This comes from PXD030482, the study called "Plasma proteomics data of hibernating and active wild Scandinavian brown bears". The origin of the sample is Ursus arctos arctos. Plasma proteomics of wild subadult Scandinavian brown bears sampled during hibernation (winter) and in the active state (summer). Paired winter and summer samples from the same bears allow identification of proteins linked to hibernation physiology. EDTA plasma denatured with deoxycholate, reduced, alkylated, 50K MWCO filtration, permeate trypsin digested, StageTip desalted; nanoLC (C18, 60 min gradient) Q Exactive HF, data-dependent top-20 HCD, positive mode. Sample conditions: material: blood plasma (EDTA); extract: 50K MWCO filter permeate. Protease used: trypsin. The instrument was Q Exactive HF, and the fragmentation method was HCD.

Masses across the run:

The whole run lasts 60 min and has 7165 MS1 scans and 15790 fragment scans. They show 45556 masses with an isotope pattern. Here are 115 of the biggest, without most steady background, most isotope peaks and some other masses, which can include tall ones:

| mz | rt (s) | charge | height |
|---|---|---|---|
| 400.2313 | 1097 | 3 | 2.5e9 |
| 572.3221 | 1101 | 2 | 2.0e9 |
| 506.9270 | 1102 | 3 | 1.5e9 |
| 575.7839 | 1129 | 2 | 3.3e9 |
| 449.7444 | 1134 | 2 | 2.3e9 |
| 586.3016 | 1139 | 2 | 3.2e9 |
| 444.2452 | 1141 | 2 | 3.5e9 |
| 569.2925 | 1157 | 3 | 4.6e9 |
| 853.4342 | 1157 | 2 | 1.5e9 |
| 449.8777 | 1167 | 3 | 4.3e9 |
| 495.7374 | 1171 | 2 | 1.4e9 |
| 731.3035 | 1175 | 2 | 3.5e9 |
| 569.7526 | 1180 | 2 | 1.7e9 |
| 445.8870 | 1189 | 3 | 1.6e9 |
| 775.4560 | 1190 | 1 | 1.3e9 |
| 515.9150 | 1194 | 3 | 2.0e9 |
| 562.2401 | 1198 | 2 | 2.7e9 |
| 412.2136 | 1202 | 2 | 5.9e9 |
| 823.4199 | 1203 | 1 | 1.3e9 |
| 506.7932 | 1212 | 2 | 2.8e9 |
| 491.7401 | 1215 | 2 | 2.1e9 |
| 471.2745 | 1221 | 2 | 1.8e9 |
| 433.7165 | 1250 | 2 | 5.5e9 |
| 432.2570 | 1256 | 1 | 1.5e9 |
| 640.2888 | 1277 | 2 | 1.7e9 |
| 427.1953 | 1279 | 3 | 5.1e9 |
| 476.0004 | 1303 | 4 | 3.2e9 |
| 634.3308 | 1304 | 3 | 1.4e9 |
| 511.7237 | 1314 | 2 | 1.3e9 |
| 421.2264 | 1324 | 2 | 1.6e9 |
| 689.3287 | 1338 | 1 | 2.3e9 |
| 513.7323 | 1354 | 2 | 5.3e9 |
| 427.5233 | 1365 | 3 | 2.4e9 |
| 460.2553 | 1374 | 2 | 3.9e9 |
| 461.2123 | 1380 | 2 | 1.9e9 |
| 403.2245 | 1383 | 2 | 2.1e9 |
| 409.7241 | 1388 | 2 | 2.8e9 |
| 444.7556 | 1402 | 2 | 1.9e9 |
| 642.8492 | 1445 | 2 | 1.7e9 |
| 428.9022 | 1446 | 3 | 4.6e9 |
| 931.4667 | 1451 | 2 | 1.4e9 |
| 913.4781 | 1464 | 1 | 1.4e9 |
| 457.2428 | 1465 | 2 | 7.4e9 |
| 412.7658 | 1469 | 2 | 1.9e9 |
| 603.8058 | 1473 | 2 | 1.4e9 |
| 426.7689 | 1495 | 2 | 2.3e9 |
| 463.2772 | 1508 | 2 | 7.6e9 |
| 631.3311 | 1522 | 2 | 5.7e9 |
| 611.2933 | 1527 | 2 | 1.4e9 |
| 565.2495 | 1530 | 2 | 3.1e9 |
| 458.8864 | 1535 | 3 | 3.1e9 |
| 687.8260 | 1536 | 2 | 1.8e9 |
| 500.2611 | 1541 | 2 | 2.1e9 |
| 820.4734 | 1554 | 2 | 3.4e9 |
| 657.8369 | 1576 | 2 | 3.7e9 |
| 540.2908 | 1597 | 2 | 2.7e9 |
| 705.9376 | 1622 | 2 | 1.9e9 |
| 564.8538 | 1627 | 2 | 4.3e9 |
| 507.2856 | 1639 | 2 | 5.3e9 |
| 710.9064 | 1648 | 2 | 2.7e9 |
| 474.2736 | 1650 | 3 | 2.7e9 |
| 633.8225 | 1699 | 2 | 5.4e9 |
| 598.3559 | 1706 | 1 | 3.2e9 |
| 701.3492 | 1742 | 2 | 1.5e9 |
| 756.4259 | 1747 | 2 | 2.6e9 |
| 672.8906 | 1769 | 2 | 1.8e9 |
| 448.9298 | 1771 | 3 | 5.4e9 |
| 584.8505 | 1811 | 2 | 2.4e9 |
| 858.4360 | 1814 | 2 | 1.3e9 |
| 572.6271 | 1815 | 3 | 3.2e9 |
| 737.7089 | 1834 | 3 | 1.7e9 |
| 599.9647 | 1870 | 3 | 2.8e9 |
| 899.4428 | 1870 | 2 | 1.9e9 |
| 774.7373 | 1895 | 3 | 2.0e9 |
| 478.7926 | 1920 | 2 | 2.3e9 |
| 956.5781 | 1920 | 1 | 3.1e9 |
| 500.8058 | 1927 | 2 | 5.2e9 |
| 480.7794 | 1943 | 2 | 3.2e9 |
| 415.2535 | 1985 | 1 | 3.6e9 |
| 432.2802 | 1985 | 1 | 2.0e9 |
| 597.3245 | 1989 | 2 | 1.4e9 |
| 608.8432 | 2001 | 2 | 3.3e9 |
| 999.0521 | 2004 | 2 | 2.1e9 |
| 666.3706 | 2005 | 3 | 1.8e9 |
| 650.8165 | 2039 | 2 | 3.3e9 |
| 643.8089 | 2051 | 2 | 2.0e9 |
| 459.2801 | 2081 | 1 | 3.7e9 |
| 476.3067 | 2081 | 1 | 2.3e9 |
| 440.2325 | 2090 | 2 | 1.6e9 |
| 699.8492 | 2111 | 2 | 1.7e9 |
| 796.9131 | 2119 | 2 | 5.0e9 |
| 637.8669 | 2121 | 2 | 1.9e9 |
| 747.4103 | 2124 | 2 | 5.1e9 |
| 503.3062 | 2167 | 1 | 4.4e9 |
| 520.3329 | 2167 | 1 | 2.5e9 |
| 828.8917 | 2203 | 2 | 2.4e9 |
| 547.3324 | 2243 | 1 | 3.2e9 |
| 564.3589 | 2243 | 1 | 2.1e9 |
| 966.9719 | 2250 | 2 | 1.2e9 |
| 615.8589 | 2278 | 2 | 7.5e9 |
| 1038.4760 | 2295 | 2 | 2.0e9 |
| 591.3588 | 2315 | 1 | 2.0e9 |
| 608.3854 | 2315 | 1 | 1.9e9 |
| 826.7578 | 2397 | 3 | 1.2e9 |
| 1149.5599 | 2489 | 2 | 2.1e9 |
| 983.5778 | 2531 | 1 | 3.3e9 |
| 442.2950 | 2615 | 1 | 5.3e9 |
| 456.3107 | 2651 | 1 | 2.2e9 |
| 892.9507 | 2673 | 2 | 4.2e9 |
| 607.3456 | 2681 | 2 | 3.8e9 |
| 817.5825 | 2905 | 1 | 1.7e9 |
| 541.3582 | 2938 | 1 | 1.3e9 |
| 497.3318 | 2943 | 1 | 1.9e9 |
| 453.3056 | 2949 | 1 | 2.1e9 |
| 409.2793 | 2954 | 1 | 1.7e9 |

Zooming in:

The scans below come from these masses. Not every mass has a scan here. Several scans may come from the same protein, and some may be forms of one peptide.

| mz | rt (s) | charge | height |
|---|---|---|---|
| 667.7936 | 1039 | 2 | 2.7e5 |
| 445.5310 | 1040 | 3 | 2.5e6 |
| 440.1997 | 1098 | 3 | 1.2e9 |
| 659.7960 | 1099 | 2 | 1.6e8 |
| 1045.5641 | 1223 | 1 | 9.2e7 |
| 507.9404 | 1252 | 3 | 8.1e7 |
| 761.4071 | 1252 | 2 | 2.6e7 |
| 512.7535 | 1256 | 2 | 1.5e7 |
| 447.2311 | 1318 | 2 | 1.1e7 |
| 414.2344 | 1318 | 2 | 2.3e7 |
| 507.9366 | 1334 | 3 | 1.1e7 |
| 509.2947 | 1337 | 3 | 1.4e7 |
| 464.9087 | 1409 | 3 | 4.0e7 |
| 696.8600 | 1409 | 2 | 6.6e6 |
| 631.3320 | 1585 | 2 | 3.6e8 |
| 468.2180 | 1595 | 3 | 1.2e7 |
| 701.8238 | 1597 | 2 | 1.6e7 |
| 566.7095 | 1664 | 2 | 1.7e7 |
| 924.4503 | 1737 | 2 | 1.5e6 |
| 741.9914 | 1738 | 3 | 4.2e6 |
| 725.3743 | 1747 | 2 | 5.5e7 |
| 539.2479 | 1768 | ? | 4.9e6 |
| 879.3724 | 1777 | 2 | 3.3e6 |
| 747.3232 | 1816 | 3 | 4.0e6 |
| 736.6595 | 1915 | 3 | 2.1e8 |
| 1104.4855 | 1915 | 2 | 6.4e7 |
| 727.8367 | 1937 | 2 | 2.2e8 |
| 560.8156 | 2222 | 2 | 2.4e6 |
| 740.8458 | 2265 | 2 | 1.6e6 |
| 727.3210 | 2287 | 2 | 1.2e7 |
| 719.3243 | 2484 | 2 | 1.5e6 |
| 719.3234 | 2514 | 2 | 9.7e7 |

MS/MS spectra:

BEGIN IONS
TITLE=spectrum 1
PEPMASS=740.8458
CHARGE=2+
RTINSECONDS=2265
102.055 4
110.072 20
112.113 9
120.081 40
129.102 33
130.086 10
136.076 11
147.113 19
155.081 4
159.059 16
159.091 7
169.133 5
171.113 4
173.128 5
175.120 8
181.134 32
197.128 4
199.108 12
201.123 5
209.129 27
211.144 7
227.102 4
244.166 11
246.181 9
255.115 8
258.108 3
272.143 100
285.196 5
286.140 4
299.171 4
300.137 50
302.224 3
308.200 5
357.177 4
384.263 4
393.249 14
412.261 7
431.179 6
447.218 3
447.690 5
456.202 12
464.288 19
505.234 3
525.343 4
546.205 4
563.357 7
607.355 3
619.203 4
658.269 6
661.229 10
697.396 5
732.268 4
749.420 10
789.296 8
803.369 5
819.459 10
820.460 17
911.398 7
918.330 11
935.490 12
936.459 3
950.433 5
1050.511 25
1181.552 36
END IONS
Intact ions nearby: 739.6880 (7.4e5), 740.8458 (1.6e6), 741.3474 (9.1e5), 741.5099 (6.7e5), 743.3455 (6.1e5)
ID: [+26.0157]-C[+57.0215]LMDDAGEVAFVK
Match confidence: strong, 85%
Lower-ranked matches: none of these - very weak, 15%
Protein: Serotransferrin (TF, A0A452RUE7, Ursus americanus)
Assigned peaks: Imm-E at 102.06; Imm-F at 120.08; y1-H2O at 129.10; y1-NH3 at 130.09; y1 at 147.11; a1 at 159.06; internal VA at 171.11; y2 at 246.18; internal AGE at 258.11; a2 at 272.14; internal GEV at 286.14; b2 at 300.14; internal AGEV at 357.18; y3 at 393.25; b3 at 431.18; y4 at 464.29; b4 at 546.21; y5 at 563.36; b5 at 661.23; b6 at 732.27; y7 at 749.42; b7 at 789.30; y8 at 820.46; b8 at 918.33; y9 at 935.49; y10 at 1050.51; y11 at 1181.55

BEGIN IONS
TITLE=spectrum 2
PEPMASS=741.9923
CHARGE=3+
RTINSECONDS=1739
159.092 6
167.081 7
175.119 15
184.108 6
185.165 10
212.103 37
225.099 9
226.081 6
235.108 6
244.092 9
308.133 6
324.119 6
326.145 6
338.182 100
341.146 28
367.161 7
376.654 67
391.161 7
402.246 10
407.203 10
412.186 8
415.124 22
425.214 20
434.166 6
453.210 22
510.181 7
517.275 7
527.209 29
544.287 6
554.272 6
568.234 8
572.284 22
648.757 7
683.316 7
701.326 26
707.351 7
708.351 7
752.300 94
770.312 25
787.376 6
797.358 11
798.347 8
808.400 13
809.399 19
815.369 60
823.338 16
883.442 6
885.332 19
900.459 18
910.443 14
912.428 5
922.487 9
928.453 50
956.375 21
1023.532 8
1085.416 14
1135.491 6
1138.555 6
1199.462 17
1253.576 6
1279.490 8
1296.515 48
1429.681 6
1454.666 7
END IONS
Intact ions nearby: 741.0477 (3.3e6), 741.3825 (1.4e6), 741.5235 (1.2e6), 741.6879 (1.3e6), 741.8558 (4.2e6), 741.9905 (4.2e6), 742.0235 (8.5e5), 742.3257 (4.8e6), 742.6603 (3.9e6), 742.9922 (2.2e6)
ID: HSTVFENLPNEADW[+15.9949]DDYR
Match confidence: strong, 90%
Protein: Serotransferrin (TF, A0A452RUE7, Ursus americanus)
Assigned peaks: Imm-W at 159.09; y1 at 175.12; internal PN-CO at 184.11; internal PN at 212.10; b2 at 225.10; internal EN-H2O at 226.08; internal EN at 244.09; b3-H2O at 308.13; b3 at 326.15; y2 at 338.18; internal PNE at 341.15; y5-H2O²⁺ at 376.65; internal FEN at 391.16; b4-H2O at 407.20; internal PNEA at 412.19; b4 at 425.21; y6-H2O²⁺ at 434.17; y3 at 453.21; internal PNEAD at 527.21; a5 at 544.29; b5-H2O at 554.27; y4 at 568.23; b5 at 572.28; y10²⁺ at 648.76; b6-H2O at 683.32; b6 at 701.33; y5-H2O at 752.30; y5 at 770.31; a7 at 787.38; b7-H2O at 797.36; b7-NH3 at 798.35; b7 at 815.37; y6 at 885.33; a8 at 900.46; b8-H2O at 910.44; b8 at 928.45; y7 at 956.38; y8 at 1085.42; y9 at 1199.46; y10-NH3 at 1279.49; y10 at 1296.52; b13 at 1454.67

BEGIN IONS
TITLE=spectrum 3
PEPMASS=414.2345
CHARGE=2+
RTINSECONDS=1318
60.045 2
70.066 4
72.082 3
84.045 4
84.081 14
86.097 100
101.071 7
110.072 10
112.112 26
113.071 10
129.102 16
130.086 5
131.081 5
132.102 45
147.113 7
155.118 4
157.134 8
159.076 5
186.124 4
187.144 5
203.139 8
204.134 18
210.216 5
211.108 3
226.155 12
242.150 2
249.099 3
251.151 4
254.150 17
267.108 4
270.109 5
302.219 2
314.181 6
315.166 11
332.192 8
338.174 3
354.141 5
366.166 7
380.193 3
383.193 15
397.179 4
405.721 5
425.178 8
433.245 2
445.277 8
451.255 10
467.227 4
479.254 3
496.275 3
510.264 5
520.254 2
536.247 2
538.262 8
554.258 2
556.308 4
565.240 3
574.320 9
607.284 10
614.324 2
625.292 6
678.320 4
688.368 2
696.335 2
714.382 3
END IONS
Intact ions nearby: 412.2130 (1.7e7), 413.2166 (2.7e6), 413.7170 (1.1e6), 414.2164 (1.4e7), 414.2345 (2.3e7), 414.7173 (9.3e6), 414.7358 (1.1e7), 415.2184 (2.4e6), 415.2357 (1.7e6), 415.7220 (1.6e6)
ID: [+26.0157]-LNELQGK
Match confidence: strong, 85%
Lower-ranked matches: none of these - very weak, 15%
Protein: Serotransferrin (TF, A0A452RUE7, Ursus americanus)
Assigned peaks: Imm-E-H2O at 84.05; Imm-K-NH3 at 84.08; Imm-L/I at 86.10; Imm-Q at 101.07; a1 at 112.11; y1-H2O at 129.10; y1-NH3 at 130.09; y1 at 147.11; y2-H2O at 186.12; y2 at 204.13; a2 at 226.16; internal LQ at 242.15; b2 at 254.15; y3-H2O at 314.18; y3-NH3 at 315.17; y3 at 332.19; b3-NH3 at 366.17; b3 at 383.19; precursor-NH3²⁺ at 405.72; y4 at 445.28; b4-NH3 at 479.25; b4 at 496.28; y5-H2O at 556.31; y5 at 574.32; y6 at 688.37

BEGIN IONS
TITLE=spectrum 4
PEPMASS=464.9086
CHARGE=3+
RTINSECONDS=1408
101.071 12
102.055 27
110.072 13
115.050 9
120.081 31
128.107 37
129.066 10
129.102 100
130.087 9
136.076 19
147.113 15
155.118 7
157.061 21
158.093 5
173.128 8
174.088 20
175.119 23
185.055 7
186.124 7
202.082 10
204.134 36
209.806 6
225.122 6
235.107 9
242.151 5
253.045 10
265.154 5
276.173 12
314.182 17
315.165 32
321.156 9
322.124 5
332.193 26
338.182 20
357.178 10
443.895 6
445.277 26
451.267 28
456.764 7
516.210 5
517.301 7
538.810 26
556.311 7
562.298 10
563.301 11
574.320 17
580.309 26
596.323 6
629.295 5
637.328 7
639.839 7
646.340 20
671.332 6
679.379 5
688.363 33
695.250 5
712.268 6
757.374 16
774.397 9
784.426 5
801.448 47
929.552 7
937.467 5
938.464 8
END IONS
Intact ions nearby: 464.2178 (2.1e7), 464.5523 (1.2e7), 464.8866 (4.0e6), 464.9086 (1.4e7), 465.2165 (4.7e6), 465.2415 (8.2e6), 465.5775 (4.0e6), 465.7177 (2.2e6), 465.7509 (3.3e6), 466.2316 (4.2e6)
Compared with scan 3, this peptide measures about 565.25 Da heavier. Recurring here: that scan's y1, y2, y3, y4, y5 and y6.
ID: NSDFKLNELQGK
Match confidence: very strong, 99%
Protein: Serotransferrin (TF, A0A452RUE7, Ursus americanus)
Assigned peaks: Imm-Q at 101.07; Imm-E at 102.06; Imm-F at 120.08; y1-H2O at 129.10; y1-NH3 at 130.09; y1 at 147.11; a2 at 174.09; b2-NH3 at 185.06; y2-H2O at 186.12; b2 at 202.08; y2 at 204.13; y3-H2O at 314.18; y3-NH3 at 315.17; y3 at 332.19; internal LNE at 357.18; y4 at 445.28; y8-NH3²⁺ at 456.76; y9²⁺ at 538.81; y5-H2O at 556.31; y5 at 574.32; y10²⁺ at 596.32; y11²⁺ at 639.84; y6-NH3 at 671.33; y6 at 688.36; y7-NH3 at 784.43; y7 at 801.45

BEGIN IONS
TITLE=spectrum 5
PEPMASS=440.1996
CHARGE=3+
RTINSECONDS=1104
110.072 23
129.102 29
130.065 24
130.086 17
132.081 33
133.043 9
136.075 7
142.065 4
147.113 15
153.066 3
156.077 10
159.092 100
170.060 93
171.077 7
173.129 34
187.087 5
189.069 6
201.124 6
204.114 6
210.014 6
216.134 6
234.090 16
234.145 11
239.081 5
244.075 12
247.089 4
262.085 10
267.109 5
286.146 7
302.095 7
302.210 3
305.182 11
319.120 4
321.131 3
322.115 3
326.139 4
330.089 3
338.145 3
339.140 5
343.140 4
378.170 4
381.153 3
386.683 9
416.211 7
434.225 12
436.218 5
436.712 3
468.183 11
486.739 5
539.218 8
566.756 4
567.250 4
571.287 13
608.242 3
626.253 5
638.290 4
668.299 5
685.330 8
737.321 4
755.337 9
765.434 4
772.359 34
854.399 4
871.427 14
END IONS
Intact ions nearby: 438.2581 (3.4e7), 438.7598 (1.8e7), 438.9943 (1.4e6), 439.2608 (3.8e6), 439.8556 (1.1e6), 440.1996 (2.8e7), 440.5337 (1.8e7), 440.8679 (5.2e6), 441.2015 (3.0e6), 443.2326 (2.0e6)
ID: WC[+57.0215]TVSNHEASK
Match confidence: very strong, 99%
Protein: Serotransferrin (TF, A0A452RUE7, Ursus americanus)
Assigned peaks: Imm-H at 110.07; y1-H2O at 129.10; y1-NH3 at 130.09; Imm-C(cam) at 133.04; y1 at 147.11; Imm-W at 159.09; internal TV-CO at 173.13; internal TV at 201.12; y2-H2O at 216.13; internal C[+57.0215]T-CO at 234.09; y2 at 234.15; internal C[+57.0215]T-H2O at 244.08; internal C[+57.0215]T at 262.09; internal HE at 267.11; y5²⁺ at 286.15; y3 at 305.18; a2 at 319.12; internal SNH-H2O at 321.13; internal HEA at 338.15; internal SNH at 339.14; y7-NH3²⁺ at 378.17; internal NHE at 381.15; y7²⁺ at 386.68; y4-H2O at 416.21; y4 at 434.23; y8²⁺ at 436.22; internal SNHE at 468.18; y9²⁺ at 486.74; y10²⁺ at 566.76; y5 at 571.29; y6-NH3 at 668.30; y6 at 685.33; y7-NH3 at 755.34; y7 at 772.36; y8-NH3 at 854.40; y8 at 871.43

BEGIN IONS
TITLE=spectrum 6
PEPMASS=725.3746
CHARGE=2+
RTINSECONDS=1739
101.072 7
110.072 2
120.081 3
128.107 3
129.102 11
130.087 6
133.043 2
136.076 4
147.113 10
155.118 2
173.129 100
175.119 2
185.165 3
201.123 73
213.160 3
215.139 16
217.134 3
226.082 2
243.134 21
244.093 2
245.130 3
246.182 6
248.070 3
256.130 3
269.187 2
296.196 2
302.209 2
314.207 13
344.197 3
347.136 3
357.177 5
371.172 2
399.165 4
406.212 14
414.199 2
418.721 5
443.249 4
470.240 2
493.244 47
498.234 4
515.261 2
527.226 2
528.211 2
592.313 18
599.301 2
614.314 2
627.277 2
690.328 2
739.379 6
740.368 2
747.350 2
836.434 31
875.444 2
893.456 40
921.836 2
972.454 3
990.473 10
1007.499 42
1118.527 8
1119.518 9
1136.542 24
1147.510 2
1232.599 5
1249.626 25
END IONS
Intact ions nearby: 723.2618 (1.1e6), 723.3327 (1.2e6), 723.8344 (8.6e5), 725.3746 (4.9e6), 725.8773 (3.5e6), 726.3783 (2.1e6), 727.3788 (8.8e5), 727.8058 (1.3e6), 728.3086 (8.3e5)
ID: TVLENGPFVSC[+57.0215]VK
Match confidence: very strong, 99%
Protein: Serotransferrin (TF, A0A452RUE7, Ursus americanus)
Assigned peaks: Imm-F at 120.08; y1-H2O at 129.10; y1-NH3 at 130.09; Imm-C(cam) at 133.04; y1 at 147.11; a2 at 173.13; internal VL-CO at 185.17; b2 at 201.12; internal VL at 213.16; internal LE-CO at 215.14; internal PF-CO at 217.13; internal EN-H2O at 226.08; internal LE at 243.13; internal EN at 244.09; internal PF at 245.13; y2 at 246.18; internal SC[+57.0215] at 248.07; b3-H2O at 296.20; b3 at 314.21; internal PFV at 344.20; internal VSC[+57.0215] at 347.14; internal LEN at 357.18; y3 at 406.21; internal LENG at 414.20; y7²⁺ at 418.72; b4 at 443.25; y4 at 493.24; y5 at 592.31; b6 at 614.31; internal PFVSC[+57.0215]V at 690.33; y6 at 739.38; y7 at 836.43; y8-H2O at 875.44; y8 at 893.46; y9-NH3 at 990.47; y9 at 1007.50; y10-H2O at 1118.53; y10-NH3 at 1119.52; y10 at 1136.54; y11-NH3 at 1232.60; y11 at 1249.63

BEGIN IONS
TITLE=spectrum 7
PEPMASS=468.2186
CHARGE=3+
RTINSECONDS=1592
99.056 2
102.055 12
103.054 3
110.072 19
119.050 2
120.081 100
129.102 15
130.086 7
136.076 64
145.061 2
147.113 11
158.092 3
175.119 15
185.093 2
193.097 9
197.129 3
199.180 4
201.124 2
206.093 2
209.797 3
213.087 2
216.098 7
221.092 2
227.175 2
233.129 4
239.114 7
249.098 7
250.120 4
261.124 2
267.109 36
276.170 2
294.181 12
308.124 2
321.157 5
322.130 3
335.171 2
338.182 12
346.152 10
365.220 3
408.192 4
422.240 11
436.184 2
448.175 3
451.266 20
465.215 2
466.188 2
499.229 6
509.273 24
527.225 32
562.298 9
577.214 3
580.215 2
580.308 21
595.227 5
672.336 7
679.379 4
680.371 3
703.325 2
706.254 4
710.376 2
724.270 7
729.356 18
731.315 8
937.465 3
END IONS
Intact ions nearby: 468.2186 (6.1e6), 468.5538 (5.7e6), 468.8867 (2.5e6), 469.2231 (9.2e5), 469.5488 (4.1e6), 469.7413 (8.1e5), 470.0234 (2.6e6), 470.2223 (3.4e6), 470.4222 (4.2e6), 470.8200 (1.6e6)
ID: HEPYFGYSGAFK
Match confidence: very strong, 99%
Protein: Serotransferrin (TF, A0A452RUE7, Ursus americanus)
Assigned peaks: Imm-E at 102.06; Imm-H at 110.07; Imm-F at 120.08; y1-H2O at 129.10; y1-NH3 at 130.09; Imm-Y at 136.08; internal SG at 145.06; y1 at 147.11; internal GY-CO at 193.10; internal SGA at 216.10; internal GY at 221.09; internal PY-CO at 233.13; a2 at 239.11; b2-H2O at 249.10; internal PY at 261.12; b2 at 267.11; y2-H2O at 276.17; y2 at 294.18; internal GYS at 308.12; b3-H2O at 346.15; y3 at 365.22; internal PYF at 408.19; y4 at 422.24; internal PYFG at 465.22; a4 at 499.23; y5 at 509.27; b4 at 527.23; y6 at 672.34; a6 at 703.33; y7 at 729.36; b6 at 731.32

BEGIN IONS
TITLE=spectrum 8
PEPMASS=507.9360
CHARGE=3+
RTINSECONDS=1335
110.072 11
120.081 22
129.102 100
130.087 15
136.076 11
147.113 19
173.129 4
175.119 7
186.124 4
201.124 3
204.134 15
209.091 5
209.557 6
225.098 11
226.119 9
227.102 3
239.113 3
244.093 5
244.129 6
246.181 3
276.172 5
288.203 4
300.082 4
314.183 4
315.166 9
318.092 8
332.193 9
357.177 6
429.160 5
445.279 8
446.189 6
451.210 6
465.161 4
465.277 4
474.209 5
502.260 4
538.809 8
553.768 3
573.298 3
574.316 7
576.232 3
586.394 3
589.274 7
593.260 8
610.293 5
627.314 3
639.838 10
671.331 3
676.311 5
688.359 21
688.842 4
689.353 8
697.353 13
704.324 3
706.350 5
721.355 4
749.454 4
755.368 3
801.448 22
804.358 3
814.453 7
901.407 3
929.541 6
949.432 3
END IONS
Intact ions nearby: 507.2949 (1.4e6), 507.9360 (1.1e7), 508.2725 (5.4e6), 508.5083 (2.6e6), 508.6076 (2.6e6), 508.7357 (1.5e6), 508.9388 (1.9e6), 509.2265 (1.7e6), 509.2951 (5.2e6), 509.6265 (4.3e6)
Against scan 4, this peptide measures about 129.08 Da heavier. Recurring here: that scan's y2, y3, y4, y5, y6, y7, y9²⁺ and y11²⁺.
ID: KN[+0.9840]SDFKLNELQGK
Match confidence: very strong, 99%
Protein: Serotransferrin (TF, A0A452RUE7, Ursus americanus)
Assigned peaks: Imm-F at 120.08; y1-H2O at 129.10; y1-NH3 at 130.09; y1 at 147.11; y2-H2O at 186.12; y2 at 204.13; b2-H2O at 226.12; b2-NH3 at 227.10; internal NE at 244.09; b2 at 244.13; internal FK at 276.17; internal N[+0.9840]SD-H2O at 300.08; y3-H2O at 314.18; y3-NH3 at 315.17; internal N[+0.9840]SD at 318.09; y3 at 332.19; internal LNE at 357.18; b4-NH3 at 429.16; y4 at 445.28; b4 at 446.19; internal N[+0.9840]SDF at 465.16; y8²⁺ at 465.28; precursor-NH3³⁺ at 502.26; y9²⁺ at 538.81; y5 at 574.32; b5-NH3 at 576.23; b5 at 593.26; y11²⁺ at 639.84; y6-NH3 at 671.33; y6 at 688.36; y12-NH3²⁺ at 688.84; y12²⁺ at 697.35; b6-NH3 at 704.32; b6 at 721.36; y7 at 801.45; y8 at 929.54

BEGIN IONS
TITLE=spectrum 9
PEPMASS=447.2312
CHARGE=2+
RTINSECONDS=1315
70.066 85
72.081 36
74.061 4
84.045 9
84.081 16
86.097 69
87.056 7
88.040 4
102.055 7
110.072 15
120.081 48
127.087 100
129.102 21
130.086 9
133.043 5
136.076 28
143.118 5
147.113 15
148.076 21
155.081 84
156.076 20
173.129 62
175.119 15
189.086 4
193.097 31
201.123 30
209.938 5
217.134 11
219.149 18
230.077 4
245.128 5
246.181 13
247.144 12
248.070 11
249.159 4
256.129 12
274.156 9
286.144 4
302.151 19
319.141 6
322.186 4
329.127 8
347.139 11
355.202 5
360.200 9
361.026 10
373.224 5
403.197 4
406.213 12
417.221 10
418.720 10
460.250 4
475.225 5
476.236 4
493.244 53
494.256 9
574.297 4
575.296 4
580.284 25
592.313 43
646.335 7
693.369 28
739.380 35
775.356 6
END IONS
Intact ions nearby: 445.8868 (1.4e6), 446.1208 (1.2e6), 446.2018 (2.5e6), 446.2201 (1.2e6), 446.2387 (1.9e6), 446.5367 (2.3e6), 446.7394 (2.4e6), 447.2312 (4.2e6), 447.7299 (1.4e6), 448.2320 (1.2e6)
Against scan 6, the neutral mass is about 556.29 Da lighter. Shared peaks include scan 6's y1, y2, y3, y4, y5, y6 and y7²⁺.
ID: GPFVSC[+57.0215]VK
Match confidence: very strong, 99%
Protein: Serotransferrin (TF, A0A452RUE7, Ursus americanus)
Assigned peaks: Imm-P at 70.07; Imm-V at 72.08; Imm-K-NH3 at 84.08; Imm-F at 120.08; a2 at 127.09; y1-H2O at 129.10; y1-NH3 at 130.09; Imm-C(cam) at 133.04; y1 at 147.11; b2 at 155.08; internal PF-CO at 217.13; internal FV-CO at 219.15; internal PF at 245.13; y2 at 246.18; internal FV at 247.14; internal SC[+57.0215] at 248.07; a3 at 274.16; b3 at 302.15; internal VSC[+57.0215]-H2O at 329.13; internal VSC[+57.0215] at 347.14; y3 at 406.21; y7²⁺ at 418.72; y4 at 493.24; y5-H2O at 574.30; y5 at 592.31; y6 at 739.38

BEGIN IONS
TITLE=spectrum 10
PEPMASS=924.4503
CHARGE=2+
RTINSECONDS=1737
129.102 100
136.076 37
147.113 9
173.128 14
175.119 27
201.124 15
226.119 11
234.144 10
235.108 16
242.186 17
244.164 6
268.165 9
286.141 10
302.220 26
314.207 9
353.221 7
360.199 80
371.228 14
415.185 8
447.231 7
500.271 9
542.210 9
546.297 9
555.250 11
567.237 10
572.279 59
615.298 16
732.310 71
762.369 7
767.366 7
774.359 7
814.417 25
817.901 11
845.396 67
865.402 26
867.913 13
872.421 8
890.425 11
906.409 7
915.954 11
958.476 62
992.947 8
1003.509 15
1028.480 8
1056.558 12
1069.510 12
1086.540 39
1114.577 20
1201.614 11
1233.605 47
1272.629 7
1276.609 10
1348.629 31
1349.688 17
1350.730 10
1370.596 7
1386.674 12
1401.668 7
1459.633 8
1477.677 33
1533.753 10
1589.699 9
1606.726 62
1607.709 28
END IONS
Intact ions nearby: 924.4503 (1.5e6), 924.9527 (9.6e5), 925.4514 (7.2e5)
ID: LKEEDFQLLC[+57.0215]PDGQR
Match confidence: very strong, 99%
Protein: a variant or close relative of Serotransferrin (TF, A0A452RUE7, Ursus americanus)
Assigned peaks: y1 at 175.12; b2 at 242.19; b3-H2O at 353.22; y3 at 360.20; b3 at 371.23; b4 at 500.27; y5-NH3 at 555.25; y5 at 572.28; b5 at 615.30; y6 at 732.31; b6 at 762.37; y7 at 845.40; y14²⁺ at 867.91; b7-H2O at 872.42; b7 at 890.43; y8 at 958.48; b8 at 1003.51; y9-NH3 at 1069.51; y9 at 1086.54; y10 at 1233.61; y11 at 1348.63; y12 at 1477.68; y13-NH3 at 1589.70; y13 at 1606.73

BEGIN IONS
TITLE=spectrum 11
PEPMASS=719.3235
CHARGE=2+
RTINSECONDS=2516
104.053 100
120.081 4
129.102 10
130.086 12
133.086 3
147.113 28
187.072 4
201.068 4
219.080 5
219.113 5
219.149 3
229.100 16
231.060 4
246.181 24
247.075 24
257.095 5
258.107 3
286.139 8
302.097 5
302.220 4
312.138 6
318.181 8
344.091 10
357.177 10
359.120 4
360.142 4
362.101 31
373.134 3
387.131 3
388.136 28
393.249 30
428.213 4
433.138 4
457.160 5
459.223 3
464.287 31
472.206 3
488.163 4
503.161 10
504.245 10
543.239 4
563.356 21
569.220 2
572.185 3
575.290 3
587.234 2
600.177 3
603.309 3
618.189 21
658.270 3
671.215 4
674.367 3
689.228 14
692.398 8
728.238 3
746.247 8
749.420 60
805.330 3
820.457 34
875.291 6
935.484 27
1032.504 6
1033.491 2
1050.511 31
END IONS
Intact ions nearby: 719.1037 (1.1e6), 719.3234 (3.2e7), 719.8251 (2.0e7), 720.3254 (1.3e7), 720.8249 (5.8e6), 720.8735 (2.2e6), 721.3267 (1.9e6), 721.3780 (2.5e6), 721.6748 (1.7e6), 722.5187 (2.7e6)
Relative to scan 1, this peptide measures about 43.04 Da lighter. Recurring here: scan 1's y2, y3, y4, y5, y7, y8, y9 and y10. Shifted by that mass: that scan's b2 to 257.10, b3 to 388.14, b4 to 503.16, b5 to 618.19, b6 to 689.23.
ID: C[+39.9949]LMDDAGEVAFVK
Match confidence: moderate, 75%
Lower-ranked matches: none of these - very weak, 25%
Protein: Serotransferrin (TF, A0A452RUE7, Ursus americanus), if the peptide is right
Assigned peaks: Imm-M at 104.05; Imm-F at 120.08; y1-H2O at 129.10; y1-NH3 at 130.09; y1 at 147.11; internal DA at 187.07; internal MD-CO at 219.08; internal AF at 219.11; a2 at 229.10; internal DD at 231.06; y2 at 246.18; internal MD at 247.08; b2 at 257.10; internal AGE at 258.11; internal GEV at 286.14; internal DDA at 302.10; internal VAF at 318.18; internal AGEV at 357.18; internal DDAG at 359.12; a3 at 360.14; internal MDD at 362.10; internal DAGE at 373.13; b3 at 388.14; y3 at 393.25; internal MDDA at 433.14; y4 at 464.29; b4 at 503.16; y5 at 563.36; b5-H2O at 600.18; b5 at 618.19; b6-H2O at 671.22; b6 at 689.23; y6 at 692.40; b7-H2O at 728.24; b7 at 746.25; y7 at 749.42; y8 at 820.46; b8 at 875.29; y9 at 935.48; y10-H2O at 1032.50; y10-NH3 at 1033.49; y10 at 1050.51

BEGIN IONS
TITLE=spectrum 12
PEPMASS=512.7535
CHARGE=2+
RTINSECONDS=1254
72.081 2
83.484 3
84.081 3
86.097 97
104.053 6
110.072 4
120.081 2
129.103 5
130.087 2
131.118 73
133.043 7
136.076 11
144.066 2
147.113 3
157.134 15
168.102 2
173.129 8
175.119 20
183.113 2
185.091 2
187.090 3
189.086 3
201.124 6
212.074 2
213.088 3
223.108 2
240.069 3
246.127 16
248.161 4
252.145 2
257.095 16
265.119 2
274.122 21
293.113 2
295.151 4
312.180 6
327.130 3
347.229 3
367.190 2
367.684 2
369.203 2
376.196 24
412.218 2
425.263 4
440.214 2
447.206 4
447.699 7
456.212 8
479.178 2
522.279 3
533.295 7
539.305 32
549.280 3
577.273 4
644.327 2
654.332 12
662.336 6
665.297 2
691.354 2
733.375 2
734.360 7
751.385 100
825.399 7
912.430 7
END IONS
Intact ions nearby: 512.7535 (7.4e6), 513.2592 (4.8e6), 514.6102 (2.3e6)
ID: LC[+57.0215]PDNLHR
Match confidence: very strong, 99%
Protein: Serotransferrin (TF, A0A452RUE7, Ursus americanus)
Assigned peaks: Imm-L/I at 86.10; Imm-H at 110.07; Imm-C(cam) at 133.04; y1 at 175.12; internal PD-CO at 185.09; internal PD at 213.09; a2 at 246.13; b2 at 274.12; y2-NH3 at 295.15; y2 at 312.18; internal PDN at 327.13; y6-H2O²⁺ at 367.19; y6-NH3²⁺ at 367.68; y6²⁺ at 376.20; y3 at 425.26; internal PDNL at 440.21; y7-H2O²⁺ at 447.21; y7-NH3²⁺ at 447.70; y7²⁺ at 456.21; y4-NH3 at 522.28; y4 at 539.31; internal PDNLH at 577.27; y5 at 654.33; y6-H2O at 733.38; y6-NH3 at 734.36; y6 at 751.39

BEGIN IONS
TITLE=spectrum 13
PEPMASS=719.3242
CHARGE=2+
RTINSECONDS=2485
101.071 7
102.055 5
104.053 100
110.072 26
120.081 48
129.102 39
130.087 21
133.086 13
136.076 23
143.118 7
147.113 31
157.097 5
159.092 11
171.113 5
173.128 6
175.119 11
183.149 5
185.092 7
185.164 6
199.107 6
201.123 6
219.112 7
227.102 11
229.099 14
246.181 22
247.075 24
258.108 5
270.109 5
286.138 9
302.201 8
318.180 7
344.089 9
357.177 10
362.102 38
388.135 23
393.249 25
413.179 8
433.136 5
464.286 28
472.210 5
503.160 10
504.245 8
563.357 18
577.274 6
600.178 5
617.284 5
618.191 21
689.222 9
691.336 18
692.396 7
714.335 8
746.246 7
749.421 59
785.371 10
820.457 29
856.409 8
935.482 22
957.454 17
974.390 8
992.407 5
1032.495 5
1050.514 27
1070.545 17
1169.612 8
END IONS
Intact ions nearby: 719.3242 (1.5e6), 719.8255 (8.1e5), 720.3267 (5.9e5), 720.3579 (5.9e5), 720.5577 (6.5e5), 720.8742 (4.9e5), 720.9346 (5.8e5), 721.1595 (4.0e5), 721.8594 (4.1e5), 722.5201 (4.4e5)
Against scan 1, the neutral mass is about 43.04 Da lighter. The peaks in common include that scan's y2, y3, y4, y5, y7, y8, y9 and y10. Shifted by that mass: scan 1's b3 to 388.14, b4 to 503.16, b5 to 618.19, b6 to 689.22, b7 to 746.25.
ID: C[+39.9949]LMDDAGEVAFVK
Match confidence: moderate, 65%
Lower-ranked matches: none of these - very weak, 35%
Protein: Serotransferrin (TF, A0A452RUE7, Ursus americanus), if the peptide is right
Assigned peaks: Imm-E at 102.06; Imm-M at 104.05; Imm-F at 120.08; y1-H2O at 129.10; y1-NH3 at 130.09; internal VA-CO at 143.12; y1 at 147.11; internal VA at 171.11; internal AF at 219.11; a2 at 229.10; y2 at 246.18; internal MD at 247.08; internal AGE at 258.11; internal GEV at 286.14; internal VAF at 318.18; internal AGEV at 357.18; internal MDD at 362.10; b3 at 388.14; y3 at 393.25; internal MDDA at 433.14; y4 at 464.29; b4 at 503.16; y5 at 563.36; b5-H2O at 600.18; b5 at 618.19; b6 at 689.22; y6 at 692.40; b7 at 746.25; y7 at 749.42; y8 at 820.46; y9 at 935.48; y10-H2O at 1032.50; y10 at 1050.51

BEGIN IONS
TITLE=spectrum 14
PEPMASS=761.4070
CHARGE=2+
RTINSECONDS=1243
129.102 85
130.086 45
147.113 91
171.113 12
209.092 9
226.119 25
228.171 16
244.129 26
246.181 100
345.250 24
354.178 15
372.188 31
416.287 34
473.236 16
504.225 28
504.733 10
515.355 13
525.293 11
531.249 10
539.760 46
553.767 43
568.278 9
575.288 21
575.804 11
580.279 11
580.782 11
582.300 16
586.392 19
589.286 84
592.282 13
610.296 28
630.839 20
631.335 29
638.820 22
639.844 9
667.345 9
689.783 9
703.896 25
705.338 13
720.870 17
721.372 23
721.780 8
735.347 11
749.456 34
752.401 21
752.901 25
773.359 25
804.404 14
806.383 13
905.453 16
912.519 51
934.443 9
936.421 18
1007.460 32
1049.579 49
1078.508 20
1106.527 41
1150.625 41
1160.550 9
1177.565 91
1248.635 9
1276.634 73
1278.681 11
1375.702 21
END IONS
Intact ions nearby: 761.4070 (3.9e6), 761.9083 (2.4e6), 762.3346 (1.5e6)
ID: DKQTHYYAVAVVK
Match confidence: very strong, 99%
Protein: Serotransferrin (TF, A0A452RUE7, Ursus americanus)
Assigned peaks: y1-H2O at 129.10; y1-NH3 at 130.09; y1 at 147.11; internal AV at 171.11; b2-H2O at 226.12; y2-H2O at 228.17; b2 at 244.13; y2 at 246.18; y3 at 345.25; b3-H2O at 354.18; b3 at 372.19; y4 at 416.29; b4 at 473.24; y5 at 515.36; y9²⁺ at 525.29; b9²⁺ at 553.77; b10-H2O²⁺ at 580.28; b10-H2O²⁺ iso1 at 580.78; a5 at 582.30; y6 at 586.39; b10²⁺ at 589.29; b5-H2O at 592.28; b5 at 610.30; y11-H2O²⁺ at 630.84; y11-NH3²⁺ at 631.34; b11²⁺ at 638.82; y11²⁺ at 639.84; y12²⁺ at 703.90; y7 at 749.46; precursor-H2O²⁺ at 752.40; precursor-NH3²⁺ at 752.90; b6 at 773.36; y8 at 912.52; b7 at 936.42; b8 at 1007.46; y9 at 1049.58; b9 at 1106.53; y10 at 1150.63; b10 at 1177.57; a11 at 1248.64; b11 at 1276.63; y11 at 1278.68; b12 at 1375.70

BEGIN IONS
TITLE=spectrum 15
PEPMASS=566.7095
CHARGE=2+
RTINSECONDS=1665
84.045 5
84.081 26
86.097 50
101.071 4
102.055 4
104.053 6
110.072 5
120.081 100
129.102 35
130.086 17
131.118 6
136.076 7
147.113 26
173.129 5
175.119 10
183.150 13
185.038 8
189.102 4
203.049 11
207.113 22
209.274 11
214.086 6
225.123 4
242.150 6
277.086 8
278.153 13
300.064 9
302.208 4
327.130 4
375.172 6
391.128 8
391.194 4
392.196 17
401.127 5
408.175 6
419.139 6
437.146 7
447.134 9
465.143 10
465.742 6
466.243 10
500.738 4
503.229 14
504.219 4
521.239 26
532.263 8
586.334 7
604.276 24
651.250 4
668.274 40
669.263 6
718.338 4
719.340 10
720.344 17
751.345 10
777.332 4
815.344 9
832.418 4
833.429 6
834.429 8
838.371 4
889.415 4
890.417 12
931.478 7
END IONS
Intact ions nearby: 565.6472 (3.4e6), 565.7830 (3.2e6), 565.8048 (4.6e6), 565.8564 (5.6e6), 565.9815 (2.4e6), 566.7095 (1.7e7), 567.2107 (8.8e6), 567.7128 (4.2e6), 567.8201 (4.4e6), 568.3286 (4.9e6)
ID: C[+39.9949]SSFM[+15.9949]ENMK
Match confidence: moderate, 70%
Lower-ranked matches: none of these - very weak, 30%
Protein: Serotransferrin (TF, A0A452RUE7, Ursus americanus), if the peptide is right
Assigned peaks: Imm-E-H2O at 84.05; Imm-K-NH3 at 84.08; Imm-E at 102.06; Imm-M at 104.05; Imm-F at 120.08; y1-H2O at 129.10; y1-NH3 at 130.09; y1 at 147.11; a2 at 203.05; internal M[+15.9949]E at 277.09; y2 at 278.15; b3-H2O at 300.06; y3-NH3 at 375.17; internal M[+15.9949]EN at 391.13; y3 at 392.20; y6²⁺ at 408.18; a4 at 437.15; b4-H2O at 447.13; b4 at 465.14; y4-H2O at 503.23; y4 at 521.24; y5-CH4SO at 604.28; y5-NH3 at 651.25; y5 at 668.27; y6-CH4SO at 751.35; y6 at 815.34; y7-CH4SO at 838.37

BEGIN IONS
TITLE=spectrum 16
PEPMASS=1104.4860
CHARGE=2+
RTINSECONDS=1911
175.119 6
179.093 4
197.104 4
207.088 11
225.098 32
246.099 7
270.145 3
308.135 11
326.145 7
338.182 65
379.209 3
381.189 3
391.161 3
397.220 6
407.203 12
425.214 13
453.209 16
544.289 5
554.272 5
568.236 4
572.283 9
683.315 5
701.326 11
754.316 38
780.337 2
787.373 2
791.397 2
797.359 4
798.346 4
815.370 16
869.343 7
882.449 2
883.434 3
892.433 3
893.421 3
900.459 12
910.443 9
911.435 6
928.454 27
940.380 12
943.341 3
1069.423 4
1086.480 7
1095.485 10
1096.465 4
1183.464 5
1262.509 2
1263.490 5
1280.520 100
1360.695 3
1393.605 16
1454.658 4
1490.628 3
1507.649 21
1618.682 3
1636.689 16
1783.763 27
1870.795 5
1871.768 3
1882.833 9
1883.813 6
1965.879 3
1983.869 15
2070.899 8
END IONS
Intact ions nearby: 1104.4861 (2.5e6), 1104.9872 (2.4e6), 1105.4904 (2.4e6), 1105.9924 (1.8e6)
Relative to scan 2, this peptide measures about 16.00 Da lighter. The peaks in common include scan 2's b6, b7, b8, b13, y1, y2, y3 and y4. Moved by the same mass: scan 2's y5 to 754.32, y6 to 869.34, y7 to 940.38, y8 to 1069.42, y9 to 1183.46.
ID: HSTVFENLPNEADWDDYR
Match confidence: very strong, 99%
Protein: Serotransferrin (TF, A0A452RUE7, Ursus americanus)
Assigned peaks: y1 at 175.12; a2 at 197.10; b2-H2O at 207.09; b2 at 225.10; b3-H2O at 308.14; b3 at 326.15; y2 at 338.18; internal FEN at 391.16; a4 at 397.22; b4-H2O at 407.20; b4 at 425.21; y3 at 453.21; a5 at 544.29; b5-H2O at 554.27; y4 at 568.24; b5 at 572.28; b6-H2O at 683.32; b6 at 701.33; y5 at 754.32; a7 at 787.37; b7-H2O at 797.36; b7-NH3 at 798.35; b7 at 815.37; y6 at 869.34; a8 at 900.46; b8-H2O at 910.44; b8-NH3 at 911.44; b8 at 928.45; y7 at 940.38; y8 at 1069.42; precursor-H2O²⁺ at 1095.49; y9 at 1183.46; y10-H2O at 1262.51; y10-NH3 at 1263.49; y10 at 1280.52; y11 at 1393.61; b13 at 1454.66; y12-NH3 at 1490.63; y12 at 1507.65; y13-H2O at 1618.68; y13 at 1636.69; y14 at 1783.76; b16 at 1870.80; y15 at 1882.83; y16-H2O at 1965.88; y16 at 1983.87; y17 at 2070.90

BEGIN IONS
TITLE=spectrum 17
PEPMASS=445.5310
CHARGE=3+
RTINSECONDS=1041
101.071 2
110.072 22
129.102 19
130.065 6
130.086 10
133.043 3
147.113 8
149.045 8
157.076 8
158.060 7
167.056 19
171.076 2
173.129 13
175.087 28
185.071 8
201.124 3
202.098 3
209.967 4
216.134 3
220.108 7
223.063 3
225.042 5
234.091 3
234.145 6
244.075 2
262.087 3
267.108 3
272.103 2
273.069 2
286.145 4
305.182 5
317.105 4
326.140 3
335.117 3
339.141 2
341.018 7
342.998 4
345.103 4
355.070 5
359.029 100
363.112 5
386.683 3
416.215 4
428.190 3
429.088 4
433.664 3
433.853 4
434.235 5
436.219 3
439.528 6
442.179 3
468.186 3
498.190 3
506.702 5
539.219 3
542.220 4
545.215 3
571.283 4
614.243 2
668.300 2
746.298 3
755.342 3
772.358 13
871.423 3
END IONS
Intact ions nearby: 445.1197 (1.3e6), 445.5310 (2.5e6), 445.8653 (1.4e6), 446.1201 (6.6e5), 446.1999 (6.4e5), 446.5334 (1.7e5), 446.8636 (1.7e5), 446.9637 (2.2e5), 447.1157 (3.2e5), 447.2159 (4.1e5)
Against scan 5, the neutral mass is about 15.99 Da heavier. Shared peaks include scan 5's y2, y3, y5, y5²⁺, y7, y7²⁺, y8 and y8²⁺.
ID: W[+15.9949]C[+57.0215]TVSNHEASK
Match confidence: strong, 90%
Protein: Serotransferrin (TF, A0A452RUE7, Ursus americanus)
Assigned peaks: Imm-H at 110.07; y1-H2O at 129.10; y1-NH3 at 130.09; Imm-C(cam) at 133.04; y1 at 147.11; a1 at 175.09; y2-H2O at 216.13; y2 at 234.15; y5²⁺ at 286.15; y3 at 305.18; a2 at 335.12; internal SNH at 339.14; b2-H2O at 345.10; b2 at 363.11; y7²⁺ at 386.68; y4-H2O at 416.22; y8²⁺ at 436.22; precursor-H2O³⁺ at 439.53; b7-H2O²⁺ at 442.18; internal SNHE at 468.19; b8-H2O²⁺ at 506.70; b9-H2O²⁺ at 542.22; b4-H2O at 545.22; y5 at 571.28; y6-NH3 at 668.30; b6-H2O at 746.30; y7 at 772.36; y8 at 871.42

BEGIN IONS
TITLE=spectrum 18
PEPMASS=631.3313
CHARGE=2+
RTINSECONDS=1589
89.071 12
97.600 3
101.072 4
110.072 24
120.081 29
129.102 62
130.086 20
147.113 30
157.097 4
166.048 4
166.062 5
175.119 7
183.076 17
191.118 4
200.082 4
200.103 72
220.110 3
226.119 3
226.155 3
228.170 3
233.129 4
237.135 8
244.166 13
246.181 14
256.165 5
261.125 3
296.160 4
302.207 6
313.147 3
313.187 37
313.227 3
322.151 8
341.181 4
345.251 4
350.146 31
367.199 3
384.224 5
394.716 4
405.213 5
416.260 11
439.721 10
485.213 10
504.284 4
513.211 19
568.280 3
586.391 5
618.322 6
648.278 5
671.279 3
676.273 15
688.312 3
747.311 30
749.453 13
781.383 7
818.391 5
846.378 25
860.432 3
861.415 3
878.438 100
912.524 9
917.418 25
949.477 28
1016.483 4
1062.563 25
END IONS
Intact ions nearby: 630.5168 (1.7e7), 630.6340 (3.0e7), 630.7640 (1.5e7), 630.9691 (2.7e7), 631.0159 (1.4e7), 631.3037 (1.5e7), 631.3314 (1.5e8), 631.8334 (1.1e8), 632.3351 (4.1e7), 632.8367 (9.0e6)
Against scan 14, the neutral mass is about 260.15 Da lighter. Recurring here: that scan's y1, y2, y3, y6, y7 and y8. Shifted by that mass: scan 14's b5 to 350.15 (b3 here), b6 to 513.21 (b4 here), b7 to 676.27 (b5 here), b8 to 747.31 (b6 here), b9 to 846.38 (b7 here).
ID: [-17.0265]-QTHYYAVAVVK
Match confidence: strong, 95%
Protein: Serotransferrin (TF, A0A452RUE7, Ursus americanus)
Assigned peaks: Imm-Q at 101.07; Imm-H at 110.07; y1-H2O at 129.10; y1-NH3 at 130.09; y1 at 147.11; y2-H2O at 228.17; y2 at 246.18; a3 at 322.15; y3 at 345.25; b3 at 350.15; internal YAVA at 405.21; a4 at 485.21; b4 at 513.21; y6 at 586.39; a5 at 648.28; b5 at 676.27; b6 at 747.31; y7 at 749.45; b7 at 846.38; y8 at 912.52; b8 at 917.42; b9 at 1016.48
Likely co-fragmented peptide: AQLAPYSDQLR, charge 2, m/z 631.33; its peaks: y1 at 175.12; b2 at 200.10; b3 at 313.19; b4 at 384.22; y3 at 416.26; y5 at 618.32; y6 at 781.38; y7 at 878.44; y8 at 949.48; y9 at 1062.56

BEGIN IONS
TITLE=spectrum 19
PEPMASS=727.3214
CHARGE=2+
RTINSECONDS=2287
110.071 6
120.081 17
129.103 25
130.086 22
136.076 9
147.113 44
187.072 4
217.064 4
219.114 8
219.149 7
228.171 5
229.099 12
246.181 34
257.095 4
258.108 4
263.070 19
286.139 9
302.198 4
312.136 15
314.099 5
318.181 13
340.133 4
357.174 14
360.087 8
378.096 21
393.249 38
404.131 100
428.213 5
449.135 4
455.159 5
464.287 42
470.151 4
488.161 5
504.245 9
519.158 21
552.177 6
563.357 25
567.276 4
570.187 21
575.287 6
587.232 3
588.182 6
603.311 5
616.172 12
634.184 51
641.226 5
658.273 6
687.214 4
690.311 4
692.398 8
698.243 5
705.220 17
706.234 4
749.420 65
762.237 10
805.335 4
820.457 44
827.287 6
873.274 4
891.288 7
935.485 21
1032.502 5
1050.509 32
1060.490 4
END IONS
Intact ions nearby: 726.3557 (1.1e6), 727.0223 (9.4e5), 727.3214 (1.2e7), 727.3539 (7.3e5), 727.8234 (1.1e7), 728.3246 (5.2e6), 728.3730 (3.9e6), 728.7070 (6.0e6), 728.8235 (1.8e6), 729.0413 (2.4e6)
Compared with scan 1, the neutral mass is about 27.05 Da lighter. Shared peaks include that scan's y2, y3, y4, y5, y7, y8, y9 and y10. Shifted by that mass: scan 1's b3 to 404.13, b4 to 519.16, b5 to 634.18, b6 to 705.22, b7 to 762.24.
ID: C[+39.9949]LM[+15.9949]DDAGEVAFVK
Match confidence: moderate, 75%
Lower-ranked matches: none of these - very weak, 25%
Protein: Serotransferrin (TF, A0A452RUE7, Ursus americanus), if the peptide is right
Assigned peaks: Imm-F at 120.08; y1-H2O at 129.10; y1-NH3 at 130.09; y1 at 147.11; internal DA at 187.07; internal AF at 219.11; y2-H2O at 228.17; a2 at 229.10; y2 at 246.18; b2 at 257.10; internal AGE at 258.11; internal M[+15.9949]D at 263.07; internal GEV at 286.14; internal VAF at 318.18; b3-CH4SO at 340.13; internal AGEV at 357.17; internal M[+15.9949]DD at 378.10; y3 at 393.25; b3 at 404.13; internal M[+15.9949]DDA at 449.14; b4-CH4SO at 455.16; y4 at 464.29; b4 at 519.16; y5 at 563.36; b5-CH4SO at 570.19; b5-H2O at 616.17; b5 at 634.18; b6-CH4SO at 641.23; b6-H2O at 687.21; y6 at 692.40; b7-CH4SO at 698.24; b6 at 705.22; y7 at 749.42; b7 at 762.24; y8 at 820.46; b8-CH4SO at 827.29; b8-H2O at 873.27; b8 at 891.29; y9 at 935.49; y10-H2O at 1032.50; y10 at 1050.51

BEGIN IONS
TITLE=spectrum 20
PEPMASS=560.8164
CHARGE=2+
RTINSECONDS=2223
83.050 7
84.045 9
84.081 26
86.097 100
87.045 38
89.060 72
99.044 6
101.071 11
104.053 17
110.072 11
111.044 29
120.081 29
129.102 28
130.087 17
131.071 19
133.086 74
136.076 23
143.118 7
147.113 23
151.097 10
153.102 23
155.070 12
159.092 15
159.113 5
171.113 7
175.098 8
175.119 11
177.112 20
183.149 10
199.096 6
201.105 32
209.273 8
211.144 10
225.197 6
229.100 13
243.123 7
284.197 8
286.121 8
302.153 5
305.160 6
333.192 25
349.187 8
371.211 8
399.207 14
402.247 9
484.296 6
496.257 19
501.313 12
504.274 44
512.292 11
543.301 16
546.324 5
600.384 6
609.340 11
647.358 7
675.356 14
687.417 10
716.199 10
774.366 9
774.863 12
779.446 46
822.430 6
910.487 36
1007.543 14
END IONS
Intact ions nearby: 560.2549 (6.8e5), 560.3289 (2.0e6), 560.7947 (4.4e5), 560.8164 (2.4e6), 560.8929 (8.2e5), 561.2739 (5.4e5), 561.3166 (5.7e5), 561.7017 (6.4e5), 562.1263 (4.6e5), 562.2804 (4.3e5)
ID: IPMGLLYWK
Match confidence: very strong, 99%
Protein: Serotransferrin (TF, A0A452RUE7, Ursus americanus)
Assigned peaks: Imm-K-NH3 at 84.08; Imm-L/I at 86.10; Imm-M at 104.05; y1-H2O at 129.10; y1-NH3 at 130.09; Imm-Y at 136.08; y1 at 147.11; Imm-W at 159.09; a2 at 183.15; b2 at 211.14; internal GLL at 284.20; internal PMG at 286.12; internal MGL at 302.15; y2 at 333.19; a4 at 371.21; b4 at 399.21; a5 at 484.30; y3 at 496.26; y8²⁺ at 504.27; b5 at 512.29; y4 at 609.34; internal PMGLLY at 675.36; y6 at 779.45; y7 at 910.49; y8 at 1007.54

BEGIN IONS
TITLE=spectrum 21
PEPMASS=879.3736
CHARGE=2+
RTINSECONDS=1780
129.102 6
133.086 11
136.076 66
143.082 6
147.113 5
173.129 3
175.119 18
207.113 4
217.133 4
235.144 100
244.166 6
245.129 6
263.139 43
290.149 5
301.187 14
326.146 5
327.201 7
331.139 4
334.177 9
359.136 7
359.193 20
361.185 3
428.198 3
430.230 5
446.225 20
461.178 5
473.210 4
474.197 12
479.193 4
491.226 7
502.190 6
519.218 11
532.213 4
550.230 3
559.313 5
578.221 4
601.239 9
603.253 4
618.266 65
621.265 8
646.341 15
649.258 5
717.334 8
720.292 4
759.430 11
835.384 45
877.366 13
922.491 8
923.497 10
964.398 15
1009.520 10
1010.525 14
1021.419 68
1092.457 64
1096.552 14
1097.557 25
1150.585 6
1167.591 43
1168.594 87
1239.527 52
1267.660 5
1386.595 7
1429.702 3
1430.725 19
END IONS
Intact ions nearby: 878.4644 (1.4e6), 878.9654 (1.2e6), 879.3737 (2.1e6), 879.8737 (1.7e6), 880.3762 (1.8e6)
ID: AAS[+27.9949]NFFAGSC[+57.0215]VPC[+57.0215]ADR
Match confidence: strong, 85%
Lower-ranked matches: none of these - very weak, 15%
Protein: Serotransferrin (TF, A0A452RUE7, Ursus americanus)
Assigned peaks: b2 at 143.08; y1 at 175.12; y2 at 290.15; y3 at 361.19; internal VPC[+57.0215]A at 428.20; a5 at 491.23; b5-NH3 at 502.19; b5 at 519.22; y5-NH3 at 601.24; y5 at 618.27; b6-NH3 at 649.26; y6 at 717.33; y7 at 877.37; y8 at 964.40; y9 at 1021.42; y10 at 1092.46; y11 at 1239.53; y12 at 1386.60

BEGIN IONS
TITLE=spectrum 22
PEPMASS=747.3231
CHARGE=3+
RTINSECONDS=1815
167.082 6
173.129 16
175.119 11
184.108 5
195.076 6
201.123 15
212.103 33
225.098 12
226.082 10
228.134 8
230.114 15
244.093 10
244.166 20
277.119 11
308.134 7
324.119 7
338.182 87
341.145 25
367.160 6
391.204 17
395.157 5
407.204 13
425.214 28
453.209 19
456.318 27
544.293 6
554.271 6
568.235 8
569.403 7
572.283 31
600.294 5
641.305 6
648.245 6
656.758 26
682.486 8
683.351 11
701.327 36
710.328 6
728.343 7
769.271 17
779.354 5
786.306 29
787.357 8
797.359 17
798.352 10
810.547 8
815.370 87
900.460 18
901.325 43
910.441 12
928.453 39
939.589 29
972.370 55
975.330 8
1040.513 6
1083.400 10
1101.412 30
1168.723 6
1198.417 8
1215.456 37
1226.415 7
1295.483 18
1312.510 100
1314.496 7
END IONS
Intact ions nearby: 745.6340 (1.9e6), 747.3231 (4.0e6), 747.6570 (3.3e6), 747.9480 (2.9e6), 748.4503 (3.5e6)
Against scan 16, this peptide measures about 31.99 Da heavier. Shared peaks include scan 16's b5, b6, b7, b8, y1, y2, y3 and y4. Shifted by that mass: scan 16's y5 to 786.31, y6 to 901.33, y7 to 972.37, y8 to 1101.41, y9 to 1215.46.
ID: HSTVFENLPNEADW[+31.9898]DDYR
Match confidence: strong, 90%
Protein: Serotransferrin (TF, A0A452RUE7, Ursus americanus)
Assigned peaks: internal TV-CO at 173.13; y1 at 175.12; internal PN-CO at 184.11; internal TV at 201.12; internal PN at 212.10; b2 at 225.10; internal EN-H2O at 226.08; internal NL at 228.13; internal EN at 244.09; internal FE at 277.12; b3-H2O at 308.13; y2 at 338.18; internal PNE at 341.15; b4-H2O at 407.20; b4 at 425.21; y3 at 453.21; b5-H2O at 554.27; y4 at 568.24; b5 at 572.28; y10-NH3²⁺ at 648.25; y10²⁺ at 656.76; b6 at 701.33; y5 at 786.31; b7-H2O at 797.36; b7 at 815.37; a8 at 900.46; y6 at 901.33; b8-H2O at 910.44; b8 at 928.45; y7 at 972.37; y8-H2O at 1083.40; y8 at 1101.41; y9 at 1215.46; y10-NH3 at 1295.48; y10 at 1312.51

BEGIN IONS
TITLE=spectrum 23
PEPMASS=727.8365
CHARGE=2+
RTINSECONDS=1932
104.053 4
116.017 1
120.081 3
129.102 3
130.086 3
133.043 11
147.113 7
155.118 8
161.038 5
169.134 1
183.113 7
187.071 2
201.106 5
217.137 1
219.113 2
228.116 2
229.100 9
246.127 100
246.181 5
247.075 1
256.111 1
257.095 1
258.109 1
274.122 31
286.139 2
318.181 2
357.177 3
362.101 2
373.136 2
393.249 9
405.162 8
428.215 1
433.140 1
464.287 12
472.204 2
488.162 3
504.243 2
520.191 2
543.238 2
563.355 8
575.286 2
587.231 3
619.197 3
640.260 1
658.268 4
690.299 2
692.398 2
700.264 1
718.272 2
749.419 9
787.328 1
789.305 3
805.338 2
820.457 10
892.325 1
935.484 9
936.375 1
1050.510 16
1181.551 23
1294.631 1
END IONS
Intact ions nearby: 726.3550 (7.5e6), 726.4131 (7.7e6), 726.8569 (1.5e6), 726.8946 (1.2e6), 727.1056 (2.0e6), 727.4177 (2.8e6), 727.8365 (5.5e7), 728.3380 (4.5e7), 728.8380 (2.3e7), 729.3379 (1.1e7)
Compared with scan 1, the neutral mass is about 26.02 Da lighter. Shared peaks include that scan's y3, y4, y5, y7, y8, y9, y10 and y11. Shifted by that mass: scan 1's b2 to 274.12, b3 to 405.16, b4 to 520.19, b8 to 892.33.
ID: C[+57.0215]LMDDAGEVAFVK
Match confidence: very strong, 99%
Protein: Serotransferrin (TF, A0A452RUE7, Ursus americanus)
Assigned peaks: Imm-M at 104.05; Imm-F at 120.08; y1-H2O at 129.10; y1-NH3 at 130.09; a1 at 133.04; y1 at 147.11; internal DA at 187.07; internal AF at 219.11; a2 at 246.13; y2 at 246.18; internal MD at 247.08; b2-H2O at 256.11; internal AGE at 258.11; b2 at 274.12; internal GEV at 286.14; internal VAF at 318.18; internal AGEV at 357.18; internal MDD at 362.10; internal DAGE at 373.14; y3 at 393.25; b3 at 405.16; internal MDDA at 433.14; y4 at 464.29; b4 at 520.19; y5 at 563.36; y6 at 692.40; y7 at 749.42; y8 at 820.46; b8 at 892.33; y9 at 935.48; y10 at 1050.51; y11 at 1181.55; y12 at 1294.63

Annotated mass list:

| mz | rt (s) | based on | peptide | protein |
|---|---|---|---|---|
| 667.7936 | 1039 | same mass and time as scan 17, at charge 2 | W[+15.9949]C[+57.0215]TVSNHEASK | Serotransferrin (A0A452RUE7) |
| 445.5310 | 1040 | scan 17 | W[+15.9949]C[+57.0215]TVSNHEASK | Serotransferrin (A0A452RUE7) |
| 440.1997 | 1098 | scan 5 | WC[+57.0215]TVSNHEASK | Serotransferrin (A0A452RUE7) |
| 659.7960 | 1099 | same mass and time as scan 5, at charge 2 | WC[+57.0215]TVSNHEASK | Serotransferrin (A0A452RUE7) |
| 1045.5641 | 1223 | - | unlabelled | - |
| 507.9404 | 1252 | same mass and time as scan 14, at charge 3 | DKQTHYYAVAVVK | Serotransferrin (A0A452RUE7) |
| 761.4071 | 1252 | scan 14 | DKQTHYYAVAVVK | Serotransferrin (A0A452RUE7) |
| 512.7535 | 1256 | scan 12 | LC[+57.0215]PDNLHR | Serotransferrin (A0A452RUE7) |
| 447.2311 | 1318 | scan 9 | GPFVSC[+57.0215]VK | Serotransferrin (A0A452RUE7) |
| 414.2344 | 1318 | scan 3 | [+26.0157]-LNELQGK | Serotransferrin (A0A452RUE7) |
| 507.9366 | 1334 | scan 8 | KN[+0.9840]SDFKLNELQGK | Serotransferrin (A0A452RUE7) |
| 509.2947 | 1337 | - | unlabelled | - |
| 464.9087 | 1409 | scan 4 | NSDFKLNELQGK | Serotransferrin (A0A452RUE7) |
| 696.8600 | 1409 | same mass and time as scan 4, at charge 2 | NSDFKLNELQGK | Serotransferrin (A0A452RUE7) |
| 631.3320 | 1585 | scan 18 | [-17.0265]-QTHYYAVAVVK | Serotransferrin (A0A452RUE7) |
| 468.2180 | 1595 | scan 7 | HEPYFGYSGAFK | Serotransferrin (A0A452RUE7) |
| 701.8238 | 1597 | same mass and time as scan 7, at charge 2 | HEPYFGYSGAFK | Serotransferrin (A0A452RUE7) |
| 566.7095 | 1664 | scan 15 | C[+39.9949]SSFM[+15.9949]ENMK (uncertain) | Serotransferrin (A0A452RUE7), if the peptide is right |
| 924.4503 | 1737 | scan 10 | LKEEDFQLLC[+57.0215]PDGQR | a variant or close relative of Serotransferrin (A0A452RUE7) |
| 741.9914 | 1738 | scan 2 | HSTVFENLPNEADW[+15.9949]DDYR | Serotransferrin (A0A452RUE7) |
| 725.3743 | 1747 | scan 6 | TVLENGPFVSC[+57.0215]VK | Serotransferrin (A0A452RUE7) |
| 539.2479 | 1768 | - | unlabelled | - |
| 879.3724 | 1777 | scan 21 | AAS[+27.9949]NFFAGSC[+57.0215]VPC[+57.0215]ADR | Serotransferrin (A0A452RUE7) |
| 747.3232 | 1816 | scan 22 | HSTVFENLPNEADW[+31.9898]DDYR | Serotransferrin (A0A452RUE7) |
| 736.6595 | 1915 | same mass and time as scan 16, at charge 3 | HSTVFENLPNEADWDDYR | Serotransferrin (A0A452RUE7) |
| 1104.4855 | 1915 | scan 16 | HSTVFENLPNEADWDDYR | Serotransferrin (A0A452RUE7) |
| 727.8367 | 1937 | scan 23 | C[+57.0215]LMDDAGEVAFVK | Serotransferrin (A0A452RUE7) |
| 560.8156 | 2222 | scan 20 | IPMGLLYWK | Serotransferrin (A0A452RUE7) |
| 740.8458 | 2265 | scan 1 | [+26.0157]-C[+57.0215]LMDDAGEVAFVK | Serotransferrin (A0A452RUE7) |
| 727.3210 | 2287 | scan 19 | C[+39.9949]LM[+15.9949]DDAGEVAFVK (uncertain) | Serotransferrin (A0A452RUE7), if the peptide is right |
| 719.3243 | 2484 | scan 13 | C[+39.9949]LMDDAGEVAFVK (uncertain) | Serotransferrin (A0A452RUE7), if the peptide is right |
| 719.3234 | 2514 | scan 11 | C[+39.9949]LMDDAGEVAFVK (uncertain) | Serotransferrin (A0A452RUE7), if the peptide is right |

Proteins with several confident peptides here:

- Scans 1, 2, 3, 4, 5, 6, 7, 8, 9, 10, 12, 14, 16, 17, 18, 20, 21, 22 and 23: 15 peptides of Serotransferrin (TF, A0A452RUE7, Ursus americanus) or of its close relatives. Scans 11, 13, 15 and 19 may belong here too.